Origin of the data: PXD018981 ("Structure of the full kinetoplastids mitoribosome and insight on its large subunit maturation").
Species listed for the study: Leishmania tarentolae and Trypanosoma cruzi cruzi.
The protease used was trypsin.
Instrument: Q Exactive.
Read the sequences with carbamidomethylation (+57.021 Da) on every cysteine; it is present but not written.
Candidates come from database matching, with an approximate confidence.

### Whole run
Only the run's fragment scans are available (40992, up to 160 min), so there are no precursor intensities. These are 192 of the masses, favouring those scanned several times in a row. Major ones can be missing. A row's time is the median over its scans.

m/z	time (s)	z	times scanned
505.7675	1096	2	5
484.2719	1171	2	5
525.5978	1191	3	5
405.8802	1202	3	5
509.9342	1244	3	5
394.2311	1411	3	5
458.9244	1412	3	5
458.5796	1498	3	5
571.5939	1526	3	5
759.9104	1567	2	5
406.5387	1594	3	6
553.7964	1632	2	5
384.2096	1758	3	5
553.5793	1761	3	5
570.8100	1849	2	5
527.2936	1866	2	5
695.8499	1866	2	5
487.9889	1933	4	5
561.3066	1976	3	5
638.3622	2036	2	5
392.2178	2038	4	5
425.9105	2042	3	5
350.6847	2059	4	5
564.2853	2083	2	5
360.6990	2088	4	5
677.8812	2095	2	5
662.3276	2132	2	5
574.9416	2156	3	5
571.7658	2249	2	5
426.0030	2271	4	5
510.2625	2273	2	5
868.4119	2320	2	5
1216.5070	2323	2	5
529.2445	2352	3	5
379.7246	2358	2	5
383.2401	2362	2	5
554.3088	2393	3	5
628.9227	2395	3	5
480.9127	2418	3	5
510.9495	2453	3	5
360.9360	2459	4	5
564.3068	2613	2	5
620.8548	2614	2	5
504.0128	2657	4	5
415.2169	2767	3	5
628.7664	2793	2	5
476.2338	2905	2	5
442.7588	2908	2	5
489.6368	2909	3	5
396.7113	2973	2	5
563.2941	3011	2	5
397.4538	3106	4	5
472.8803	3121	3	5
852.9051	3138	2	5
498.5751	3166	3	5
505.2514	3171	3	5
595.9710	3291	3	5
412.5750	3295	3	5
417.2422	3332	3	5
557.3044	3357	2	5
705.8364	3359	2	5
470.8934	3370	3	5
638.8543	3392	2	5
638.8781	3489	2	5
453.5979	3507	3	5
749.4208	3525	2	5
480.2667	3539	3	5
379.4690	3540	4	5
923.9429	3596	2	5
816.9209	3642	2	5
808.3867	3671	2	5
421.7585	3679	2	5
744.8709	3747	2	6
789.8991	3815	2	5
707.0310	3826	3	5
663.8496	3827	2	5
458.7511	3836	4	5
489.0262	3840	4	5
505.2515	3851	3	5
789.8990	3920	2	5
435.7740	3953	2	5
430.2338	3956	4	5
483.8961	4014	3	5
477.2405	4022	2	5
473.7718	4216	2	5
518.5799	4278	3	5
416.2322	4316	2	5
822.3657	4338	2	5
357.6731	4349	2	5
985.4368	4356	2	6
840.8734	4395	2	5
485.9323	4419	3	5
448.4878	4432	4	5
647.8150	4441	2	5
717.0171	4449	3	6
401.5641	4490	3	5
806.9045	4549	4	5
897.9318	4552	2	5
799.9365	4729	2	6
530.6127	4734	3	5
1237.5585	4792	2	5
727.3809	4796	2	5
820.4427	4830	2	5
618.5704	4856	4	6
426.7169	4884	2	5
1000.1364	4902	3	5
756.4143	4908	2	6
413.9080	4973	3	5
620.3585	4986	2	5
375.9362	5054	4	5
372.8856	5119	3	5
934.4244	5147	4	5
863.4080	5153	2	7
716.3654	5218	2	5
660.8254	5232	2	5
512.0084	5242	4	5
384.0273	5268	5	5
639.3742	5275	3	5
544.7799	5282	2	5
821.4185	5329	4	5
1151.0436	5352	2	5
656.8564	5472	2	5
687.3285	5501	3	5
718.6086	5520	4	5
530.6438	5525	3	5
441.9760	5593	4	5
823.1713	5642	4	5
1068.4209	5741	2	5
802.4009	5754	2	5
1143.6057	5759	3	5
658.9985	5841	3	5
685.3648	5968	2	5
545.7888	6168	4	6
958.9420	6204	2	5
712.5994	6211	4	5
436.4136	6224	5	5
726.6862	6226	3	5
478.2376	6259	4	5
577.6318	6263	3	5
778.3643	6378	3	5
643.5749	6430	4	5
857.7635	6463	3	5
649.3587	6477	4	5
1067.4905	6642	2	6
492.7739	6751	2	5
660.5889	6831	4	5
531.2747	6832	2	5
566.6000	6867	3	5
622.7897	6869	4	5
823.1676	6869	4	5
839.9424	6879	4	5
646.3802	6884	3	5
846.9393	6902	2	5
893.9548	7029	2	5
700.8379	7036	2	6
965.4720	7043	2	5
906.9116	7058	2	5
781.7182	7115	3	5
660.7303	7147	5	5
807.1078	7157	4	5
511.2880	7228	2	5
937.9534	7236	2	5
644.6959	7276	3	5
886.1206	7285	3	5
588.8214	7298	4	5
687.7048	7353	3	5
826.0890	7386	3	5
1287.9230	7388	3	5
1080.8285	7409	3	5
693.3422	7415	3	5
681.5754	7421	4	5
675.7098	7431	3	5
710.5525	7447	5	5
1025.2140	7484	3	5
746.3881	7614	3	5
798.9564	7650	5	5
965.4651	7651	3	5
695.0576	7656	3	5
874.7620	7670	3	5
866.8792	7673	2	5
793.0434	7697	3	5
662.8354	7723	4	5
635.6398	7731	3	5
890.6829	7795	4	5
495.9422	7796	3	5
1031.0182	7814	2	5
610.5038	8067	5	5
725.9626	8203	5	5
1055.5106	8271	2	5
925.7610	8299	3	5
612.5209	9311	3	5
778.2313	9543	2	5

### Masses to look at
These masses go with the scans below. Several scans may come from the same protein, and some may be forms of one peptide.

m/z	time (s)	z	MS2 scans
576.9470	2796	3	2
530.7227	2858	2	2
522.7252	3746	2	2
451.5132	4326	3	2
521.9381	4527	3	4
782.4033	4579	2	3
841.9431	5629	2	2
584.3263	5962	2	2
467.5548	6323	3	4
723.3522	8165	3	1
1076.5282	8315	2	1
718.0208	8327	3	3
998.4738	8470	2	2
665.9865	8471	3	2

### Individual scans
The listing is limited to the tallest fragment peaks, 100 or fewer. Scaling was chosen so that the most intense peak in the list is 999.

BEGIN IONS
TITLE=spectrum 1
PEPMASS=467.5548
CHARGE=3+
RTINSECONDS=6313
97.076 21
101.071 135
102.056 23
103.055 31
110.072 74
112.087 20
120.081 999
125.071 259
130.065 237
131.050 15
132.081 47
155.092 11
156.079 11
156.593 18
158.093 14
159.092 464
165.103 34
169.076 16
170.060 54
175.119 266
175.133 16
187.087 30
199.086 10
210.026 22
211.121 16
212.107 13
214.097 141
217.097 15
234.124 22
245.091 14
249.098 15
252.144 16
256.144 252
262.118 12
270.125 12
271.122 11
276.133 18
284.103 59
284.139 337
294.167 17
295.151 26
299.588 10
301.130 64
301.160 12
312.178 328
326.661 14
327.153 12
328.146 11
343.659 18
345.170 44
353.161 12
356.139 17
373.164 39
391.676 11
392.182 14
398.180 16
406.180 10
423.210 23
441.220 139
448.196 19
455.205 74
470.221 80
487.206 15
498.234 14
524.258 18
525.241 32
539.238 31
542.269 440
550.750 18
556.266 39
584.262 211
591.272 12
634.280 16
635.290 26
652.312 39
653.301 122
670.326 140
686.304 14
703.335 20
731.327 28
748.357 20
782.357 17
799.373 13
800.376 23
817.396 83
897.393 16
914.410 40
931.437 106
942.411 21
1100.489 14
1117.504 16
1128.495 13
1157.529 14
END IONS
Identified fragments: 175.119 [y1], 312.178 [y2], 156.593 [y2++], 441.220 [y3], 542.269 [y4], 670.326 [y5], 817.396 [y6], 931.437 [y7], 284.139 [b2], 470.221 [b3], 584.262 [b4], 731.327 [b5], 158.093 [y1-NH3], 294.167 [y2-H2O], 295.151 [y2-NH3], 423.210 [y3-H2O], 212.107 [y3-H2O++], 524.258 [y4-H2O], 525.241 [y4-NH3], 653.301 [y5-NH3], 326.661 [y5-H2O++], 327.153 [y5-NH3++], 800.376 [y6-NH3], 914.410 [y7-NH3], 1100.489 [y8-NH3], 550.750 [y8-NH3++], 256.144 [a2], 556.266 [a4], 703.335 [a5], 234.124 [int(NF-CO)], 262.118 [int(NF)], 276.133 [int(FQ)], 301.130 [int(WN)], 345.170 [int(WW-CO)], 373.164 [int(WW)], 448.196 [int(WNF)], 487.206 [int(WWN)], 634.280 [int(WWNF)], 101.071 [imm(Q)], 102.056 [imm(E)], 110.072 [imm(H)], 112.087 [imm(R-NH3)], 120.081 [imm(F)], 159.092 [imm(W)]
Putative IDs: {"PWWNFQTEHR": "99%"}
Source protein: 30s ribosomal protein S17-like protein (LtaPh_3538600, A0A640KTH7)

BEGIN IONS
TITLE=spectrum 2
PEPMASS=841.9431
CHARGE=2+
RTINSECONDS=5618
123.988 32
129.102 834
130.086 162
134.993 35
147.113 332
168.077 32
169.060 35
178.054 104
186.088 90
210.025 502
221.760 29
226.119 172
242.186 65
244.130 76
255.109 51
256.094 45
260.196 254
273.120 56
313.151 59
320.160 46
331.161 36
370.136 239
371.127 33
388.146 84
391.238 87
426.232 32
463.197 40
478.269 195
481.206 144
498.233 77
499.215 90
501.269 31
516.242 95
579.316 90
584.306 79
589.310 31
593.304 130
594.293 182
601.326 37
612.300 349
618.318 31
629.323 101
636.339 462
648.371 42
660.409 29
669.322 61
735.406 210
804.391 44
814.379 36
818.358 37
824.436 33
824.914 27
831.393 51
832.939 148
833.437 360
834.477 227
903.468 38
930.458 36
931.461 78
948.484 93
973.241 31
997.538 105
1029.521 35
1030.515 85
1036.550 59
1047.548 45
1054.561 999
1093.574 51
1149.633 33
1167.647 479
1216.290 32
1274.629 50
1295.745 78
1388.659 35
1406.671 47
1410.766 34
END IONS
Identified fragments: 147.113 [y1], 260.196 [y2], 391.238 [y3], 478.269 [y4], 579.316 [y5], 636.339 [y6], 735.406 [y7], 834.477 [y8], 997.538 [y9], 1054.561 [y10], 1167.647 [y11], 1295.745 [y12], 648.371 [y12++], 1410.766 [y13], 186.088 [b2], 273.120 [b3], 388.146 [b4], 516.242 [b5], 629.323 [b6], 948.484 [b9], 1047.548 [b10], 129.102 [y1-H2O], 130.086 [y1-NH3], 242.186 [y2-H2O], 1036.550 [y10-H2O], 1149.633 [y11-H2O], 168.077 [b2-H2O], 169.060 [b2-NH3], 255.109 [b3-H2O], 256.094 [b3-NH3], 370.136 [b4-H2O], 498.233 [b5-H2O], 499.215 [b5-NH3], 612.300 [b6-NH3], 669.322 [b7-NH3], 831.393 [b8-H2O], 930.458 [b9-H2O], 931.461 [b9-NH3], 1030.515 [b10-NH3], 1274.629 [b13-H2O], 1406.671 [b14-NH3], 601.326 [a6], 832.939 [parent-H2O++], 833.437 [parent-NH3++], 244.130 [int(DK)], 313.151 [int(SDK-H2O)], 320.160 [int(GYV)], 331.161 [int(SDK)]
Putative IDs: {"QGSDKIGYVVGTSMLK": "99%"}
Source protein: 30s ribosomal protein S17-like protein (LtaPh_3538600, A0A640KTH7)

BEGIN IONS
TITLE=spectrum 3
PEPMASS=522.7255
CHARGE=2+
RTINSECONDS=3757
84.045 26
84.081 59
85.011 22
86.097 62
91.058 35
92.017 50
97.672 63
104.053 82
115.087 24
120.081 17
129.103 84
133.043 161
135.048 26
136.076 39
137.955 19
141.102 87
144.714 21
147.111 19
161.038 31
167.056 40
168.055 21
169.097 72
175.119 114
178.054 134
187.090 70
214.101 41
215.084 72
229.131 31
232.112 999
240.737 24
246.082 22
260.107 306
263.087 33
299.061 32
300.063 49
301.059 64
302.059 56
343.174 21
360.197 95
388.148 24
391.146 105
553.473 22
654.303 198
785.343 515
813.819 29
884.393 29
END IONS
Identified fragments: 175.119 [y1], 360.197 [y4], 654.303 [y6], 785.343 [y7], 260.107 [b2], 391.146 [b3], 229.131 [y2-NH3], 343.174 [y4-NH3], 133.043 [a1], 232.112 [a2], 263.087 [int(MM)], 104.053 [imm(M)], 136.076 [imm(Y)]
Putative IDs: {"CVMMYGGAR": "99%"}
Source protein: 30s ribosomal protein S17-like protein (LtaPh_3538600, A0A640KTH7)

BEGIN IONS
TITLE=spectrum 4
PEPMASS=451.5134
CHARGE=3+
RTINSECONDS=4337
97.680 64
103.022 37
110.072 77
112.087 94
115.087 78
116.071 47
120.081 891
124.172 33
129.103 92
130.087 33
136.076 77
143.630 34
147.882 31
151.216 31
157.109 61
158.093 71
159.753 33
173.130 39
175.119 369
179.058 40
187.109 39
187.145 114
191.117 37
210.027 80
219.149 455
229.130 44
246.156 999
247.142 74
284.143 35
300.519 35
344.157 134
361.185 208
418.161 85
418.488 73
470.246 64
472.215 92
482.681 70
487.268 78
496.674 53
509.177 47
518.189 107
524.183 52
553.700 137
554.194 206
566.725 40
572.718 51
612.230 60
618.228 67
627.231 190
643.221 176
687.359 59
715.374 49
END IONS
Identified fragments: none made
Putative IDs: unknown

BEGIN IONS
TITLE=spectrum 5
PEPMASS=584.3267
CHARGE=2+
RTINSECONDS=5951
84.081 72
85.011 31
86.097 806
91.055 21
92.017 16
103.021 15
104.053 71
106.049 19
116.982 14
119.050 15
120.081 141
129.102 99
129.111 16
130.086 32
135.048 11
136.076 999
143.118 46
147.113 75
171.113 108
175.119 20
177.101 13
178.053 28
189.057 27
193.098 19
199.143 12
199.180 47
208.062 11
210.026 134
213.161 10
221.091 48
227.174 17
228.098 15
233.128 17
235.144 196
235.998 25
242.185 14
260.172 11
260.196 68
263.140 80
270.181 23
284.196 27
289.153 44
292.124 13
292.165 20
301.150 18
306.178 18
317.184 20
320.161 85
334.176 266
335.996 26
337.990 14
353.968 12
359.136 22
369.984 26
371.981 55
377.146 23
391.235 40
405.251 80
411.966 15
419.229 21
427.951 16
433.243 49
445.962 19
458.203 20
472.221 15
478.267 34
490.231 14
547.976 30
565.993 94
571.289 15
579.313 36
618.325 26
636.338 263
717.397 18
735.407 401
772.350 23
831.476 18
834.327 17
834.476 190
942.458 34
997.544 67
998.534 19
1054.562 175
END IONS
Against scan 2, the neutral mass is about 515.23 Da lighter. The peaks in common include that scan's y3, y4, y5, y6, y7, y8, y9 and y10. Shifted by that mass: that scan's b9 to 433.243 (b4 here).
Identified fragments: 147.113 [y1], 260.196 [y2], 391.235 [y3], 478.267 [y4], 579.313 [y5], 636.338 [y6], 735.407 [y7], 834.476 [y8], 997.544 [y9], 1054.562 [y10], 171.113 [b2], 334.176 [b3], 433.243 [b4], 129.102 [y1-H2O], 130.086 [y1-NH3], 242.185 [y2-H2O], 618.325 [y6-H2O], 717.397 [y7-H2O], 143.118 [a2], 306.178 [a3], 405.251 [a4], 193.098 [int(GY-CO)], 199.143 [int(VV)], 221.091 [int(GY)], 235.144 [int(YV-CO)], 263.140 [int(YV)], 320.161 [int(GYV)], 377.146 [int(GTSM)], 419.229 [int(GYVV)], 84.081 [imm(K-NH3)], 86.097 [imm(L/I)], 104.053 [imm(M)], 136.076 [imm(Y)]
Putative IDs: {"IGYVVGTSMLK": "99%"}
Source protein: 30s ribosomal protein S17-like protein (LtaPh_3538600, A0A640KTH7)

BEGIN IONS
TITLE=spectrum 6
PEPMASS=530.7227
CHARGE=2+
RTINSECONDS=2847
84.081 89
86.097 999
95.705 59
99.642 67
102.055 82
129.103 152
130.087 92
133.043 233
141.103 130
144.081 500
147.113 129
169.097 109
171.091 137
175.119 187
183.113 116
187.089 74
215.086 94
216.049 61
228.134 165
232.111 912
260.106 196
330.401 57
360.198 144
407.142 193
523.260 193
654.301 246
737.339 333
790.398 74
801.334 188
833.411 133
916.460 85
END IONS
Compared with scan 3, the neutral mass is about 15.99 Da heavier. Shared peaks include that scan's b2, y1, y4 and y6. Moved by the same mass: that scan's b3 to 407.142, y7 to 801.334.
Identified fragments: 175.119 [y1], 360.198 [y4], 523.260 [y5], 654.301 [y6], 801.334 [y7], 260.106 [b2], 407.142 [b3], 737.339 [y7-CH4SO], 133.043 [a1], 232.111 [a2]
Putative IDs: {"CVM[+15.9949]MYGGAR": "99%"}
Source protein: 30s ribosomal protein S17-like protein (LtaPh_3538600, A0A640KTH7)

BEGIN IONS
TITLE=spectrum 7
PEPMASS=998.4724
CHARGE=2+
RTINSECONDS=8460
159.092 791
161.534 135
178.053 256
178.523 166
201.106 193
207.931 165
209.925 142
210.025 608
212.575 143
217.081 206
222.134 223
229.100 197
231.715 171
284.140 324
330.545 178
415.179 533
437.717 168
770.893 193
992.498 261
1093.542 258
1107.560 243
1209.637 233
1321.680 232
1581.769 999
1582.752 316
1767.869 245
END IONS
Identified fragments: 992.498 [y8], 1093.542 [y9], 1581.769 [y13], 229.100 [b2], 415.179 [b3], 201.106 [a2], 284.140 [int(PW)], 159.092 [imm(W)]
Putative IDs: {"MPWPYDLTSMIFNQPR": "90%"}
Source protein: 30s ribosomal protein S17-like protein (LtaPh_3538600, A0A640KTH7)

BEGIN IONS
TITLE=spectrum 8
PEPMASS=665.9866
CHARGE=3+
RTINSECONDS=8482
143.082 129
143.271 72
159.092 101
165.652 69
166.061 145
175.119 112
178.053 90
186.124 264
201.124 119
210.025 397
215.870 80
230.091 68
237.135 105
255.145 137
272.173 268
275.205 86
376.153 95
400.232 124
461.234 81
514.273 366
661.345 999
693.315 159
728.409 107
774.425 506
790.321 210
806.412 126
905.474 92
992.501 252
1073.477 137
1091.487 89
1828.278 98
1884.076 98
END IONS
Identified fragments: 175.119 [y1], 272.173 [y2], 400.232 [y3], 514.273 [y4], 661.345 [y5], 774.425 [y6], 905.474 [y7], 992.501 [y8], 790.321 [b6], 1091.487 [b9], 255.145 [y2-NH3], 1073.477 [b9-H2O], 376.153 [int(PYD)], 159.092 [imm(W)]
Putative IDs: {"MPWPYDLTSMIFNQPR": "99%"}
Source protein: 30s ribosomal protein S17-like protein (LtaPh_3538600, A0A640KTH7)

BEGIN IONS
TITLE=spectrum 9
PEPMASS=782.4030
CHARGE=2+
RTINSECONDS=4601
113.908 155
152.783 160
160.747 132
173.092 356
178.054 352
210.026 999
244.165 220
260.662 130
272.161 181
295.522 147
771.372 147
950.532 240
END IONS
Identified fragments: 244.165 [y2], 173.092 [b2], 272.161 [b3]
Putative IDs: {"TAVVAANHMVYYPK": "60%"}
Source protein: 30s ribosomal protein S17-like protein (LtaPh_3538600, A0A640KTH7), if the peptide is right

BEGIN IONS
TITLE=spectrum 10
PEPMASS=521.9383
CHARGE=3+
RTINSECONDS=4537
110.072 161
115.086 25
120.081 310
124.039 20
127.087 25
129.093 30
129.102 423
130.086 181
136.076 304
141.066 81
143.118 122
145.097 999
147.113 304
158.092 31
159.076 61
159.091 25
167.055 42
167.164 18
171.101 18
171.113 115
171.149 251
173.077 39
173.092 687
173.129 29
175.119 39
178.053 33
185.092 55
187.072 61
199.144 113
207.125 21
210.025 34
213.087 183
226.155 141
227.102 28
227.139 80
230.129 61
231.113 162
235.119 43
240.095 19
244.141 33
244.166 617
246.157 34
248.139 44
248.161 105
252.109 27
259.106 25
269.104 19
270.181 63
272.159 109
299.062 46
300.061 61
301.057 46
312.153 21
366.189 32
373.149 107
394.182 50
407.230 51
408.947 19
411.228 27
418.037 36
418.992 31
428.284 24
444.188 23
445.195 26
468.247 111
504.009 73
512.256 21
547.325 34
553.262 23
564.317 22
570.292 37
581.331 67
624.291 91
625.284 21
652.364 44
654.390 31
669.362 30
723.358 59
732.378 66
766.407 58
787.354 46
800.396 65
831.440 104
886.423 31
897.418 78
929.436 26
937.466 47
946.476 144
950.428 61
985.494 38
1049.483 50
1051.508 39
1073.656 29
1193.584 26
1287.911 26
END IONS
Identified fragments: 147.113 [y1], 244.166 [y2], 407.230 [y3], 570.292 [y4], 669.362 [y5], 800.396 [y6], 937.466 [y7], 1051.508 [y8], 1193.584 [y10], 173.092 [b2], 272.159 [b3], 129.102 [y1-H2O], 130.086 [y1-NH3], 226.155 [y2-H2O], 227.139 [y2-NH3], 553.262 [y4-NH3], 723.358 [y13-NH3++], 145.097 [a2], 143.118 [int(AV-CO)], 171.113 [int(AV)], 171.149 [int(VV-CO)], 199.144 [int(VV)], 252.109 [int(NH)], 270.181 [int(AVV)], 394.182 [int(MVY)], 110.072 [imm(H)], 136.076 [imm(Y)]
Putative IDs: {"TAVVAANHMVYYPK": "99%"}
Source protein: 30s ribosomal protein S17-like protein (LtaPh_3538600, A0A640KTH7)

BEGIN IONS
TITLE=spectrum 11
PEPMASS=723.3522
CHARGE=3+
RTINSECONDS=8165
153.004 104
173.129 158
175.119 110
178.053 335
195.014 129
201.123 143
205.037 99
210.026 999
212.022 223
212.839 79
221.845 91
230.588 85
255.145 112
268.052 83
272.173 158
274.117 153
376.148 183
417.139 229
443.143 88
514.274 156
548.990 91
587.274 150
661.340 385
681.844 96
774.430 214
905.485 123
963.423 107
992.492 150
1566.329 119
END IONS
Compared with scan 8, this peptide measures about 172.10 Da heavier. Recurring here: that scan's y1, y2, y4, y5, y6 and y8.
Identified fragments: 175.119 [y1], 272.173 [y2], 514.274 [y4], 661.340 [y5], 774.430 [y6], 992.492 [y8], 587.274 [b4], 255.145 [y2-NH3], 376.148 [int(PYD)]
Putative IDs: {"RM[+15.9949]PWPYDLTSMIFNQPR": "90%"}
Source protein: 30s ribosomal protein S17-like protein (LtaPh_3538600, A0A640KTH7)

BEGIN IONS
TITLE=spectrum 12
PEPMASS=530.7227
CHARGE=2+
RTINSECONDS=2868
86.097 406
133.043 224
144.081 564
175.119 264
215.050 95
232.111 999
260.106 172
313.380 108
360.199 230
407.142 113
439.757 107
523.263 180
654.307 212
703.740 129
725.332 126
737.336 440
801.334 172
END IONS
Same precursor as scan 6 and at about the same time. Recurring here: that scan's b2, b3, y1, y4, y5, y6 and y7.
Identified fragments: 175.119 [y1], 360.199 [y4], 523.263 [y5], 654.307 [y6], 801.334 [y7], 260.106 [b2], 407.142 [b3], 737.336 [y7-CH4SO], 133.043 [a1], 232.111 [a2]
Putative IDs: {"CVM[+15.9949]MYGGAR": "99%"}
Source protein: 30s ribosomal protein S17-like protein (LtaPh_3538600, A0A640KTH7)

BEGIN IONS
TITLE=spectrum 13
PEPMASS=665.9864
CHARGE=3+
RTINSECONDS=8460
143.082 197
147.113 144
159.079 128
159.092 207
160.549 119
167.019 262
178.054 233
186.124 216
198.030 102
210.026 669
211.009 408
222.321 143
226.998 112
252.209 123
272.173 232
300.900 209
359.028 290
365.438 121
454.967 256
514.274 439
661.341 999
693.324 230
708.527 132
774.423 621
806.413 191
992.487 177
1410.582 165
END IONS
The same precursor as scan 8 and at about the same time. Shared peaks include that scan's y2, y4, y5, y6 and y8.
Identified fragments: 272.173 [y2], 514.274 [y4], 661.341 [y5], 774.423 [y6], 992.487 [y8], 159.092 [imm(W)]
Putative IDs: {"MPWPYDLTSMIFNQPR": "90%"}
Source protein: 30s ribosomal protein S17-like protein (LtaPh_3538600, A0A640KTH7)

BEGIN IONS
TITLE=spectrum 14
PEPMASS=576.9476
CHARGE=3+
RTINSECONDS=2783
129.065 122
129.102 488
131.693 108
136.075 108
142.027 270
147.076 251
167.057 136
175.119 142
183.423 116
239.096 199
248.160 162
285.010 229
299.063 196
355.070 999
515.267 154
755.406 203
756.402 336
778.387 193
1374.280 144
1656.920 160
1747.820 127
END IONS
Identified fragments: none made
Putative IDs: unknown

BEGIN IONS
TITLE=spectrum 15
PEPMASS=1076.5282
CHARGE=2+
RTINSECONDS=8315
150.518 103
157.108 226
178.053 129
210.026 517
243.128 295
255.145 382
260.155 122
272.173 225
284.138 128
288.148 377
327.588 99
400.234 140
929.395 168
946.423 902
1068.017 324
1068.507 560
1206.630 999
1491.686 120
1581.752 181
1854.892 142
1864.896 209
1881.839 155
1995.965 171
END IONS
Against scan 8, this peptide measures about 156.10 Da heavier. Recurring here: scan 8's y2 and y3. Moved by the same mass: that scan's b6 to 946.423 (b7 here).
Identified fragments: 272.173 [y2], 400.234 [y3], 1206.630 [y10], 1581.752 [y13], 1864.896 [y15], 1995.965 [y16], 288.148 [b2], 946.423 [b7], 1491.686 [b12], 157.108 [y1-H2O], 255.145 [y2-NH3], 929.395 [b7-NH3], 260.155 [a2], 1068.017 [parent-NH3++], 284.138 [int(PW)]
Putative IDs: {"RMPWPYDLTSMIFNQPR": "90%"}
Source protein: 30s ribosomal protein S17-like protein (LtaPh_3538600, A0A640KTH7)

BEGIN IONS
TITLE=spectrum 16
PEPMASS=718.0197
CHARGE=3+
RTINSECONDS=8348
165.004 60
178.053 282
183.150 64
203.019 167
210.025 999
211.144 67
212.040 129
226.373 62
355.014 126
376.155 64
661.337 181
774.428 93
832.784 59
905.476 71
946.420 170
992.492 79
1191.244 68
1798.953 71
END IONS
Against scan 11, the neutral mass is about 16.00 Da lighter. Recurring here: that scan's y5, y6 and y8.
Identified fragments: 661.337 [y5], 774.428 [y6], 905.476 [y7], 992.492 [y8], 946.420 [b7]
Putative IDs: {"RMPWPYDLTSMIFNQPR": "90%"}
Source protein: 30s ribosomal protein S17-like protein (LtaPh_3538600, A0A640KTH7)

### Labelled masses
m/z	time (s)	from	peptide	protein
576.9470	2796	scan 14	not assigned	-
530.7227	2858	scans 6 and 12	CVM[+15.9949]MYGGAR	30s ribosomal protein S17-like protein (A0A640KTH7)
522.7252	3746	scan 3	CVMMYGGAR	30s ribosomal protein S17-like protein (A0A640KTH7)
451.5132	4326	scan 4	not assigned	-
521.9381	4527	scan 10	TAVVAANHMVYYPK	30s ribosomal protein S17-like protein (A0A640KTH7)
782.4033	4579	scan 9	TAVVAANHMVYYPK (uncertain)	30s ribosomal protein S17-like protein (A0A640KTH7), if the peptide is right
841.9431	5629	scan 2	QGSDKIGYVVGTSMLK	30s ribosomal protein S17-like protein (A0A640KTH7)
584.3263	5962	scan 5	IGYVVGTSMLK	30s ribosomal protein S17-like protein (A0A640KTH7)
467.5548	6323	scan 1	PWWNFQTEHR	30s ribosomal protein S17-like protein (A0A640KTH7)
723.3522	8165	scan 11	RM[+15.9949]PWPYDLTSMIFNQPR	30s ribosomal protein S17-like protein (A0A640KTH7)
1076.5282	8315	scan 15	RMPWPYDLTSMIFNQPR	30s ribosomal protein S17-like protein (A0A640KTH7)
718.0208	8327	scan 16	RMPWPYDLTSMIFNQPR	30s ribosomal protein S17-like protein (A0A640KTH7)
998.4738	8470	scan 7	MPWPYDLTSMIFNQPR	30s ribosomal protein S17-like protein (A0A640KTH7)
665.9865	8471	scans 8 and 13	MPWPYDLTSMIFNQPR	30s ribosomal protein S17-like protein (A0A640KTH7)

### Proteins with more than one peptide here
- Scans 1, 2, 3, 5, 6, 7, 8, 10, 11, 12, 13, 15 and 16: 7 peptides of 30s ribosomal protein S17-like protein (LtaPh_3538600, A0A640KTH7). These scans cover residues 10-19, 22-30 and 73-119 of its 312 residues. Scan 9 may belong here too.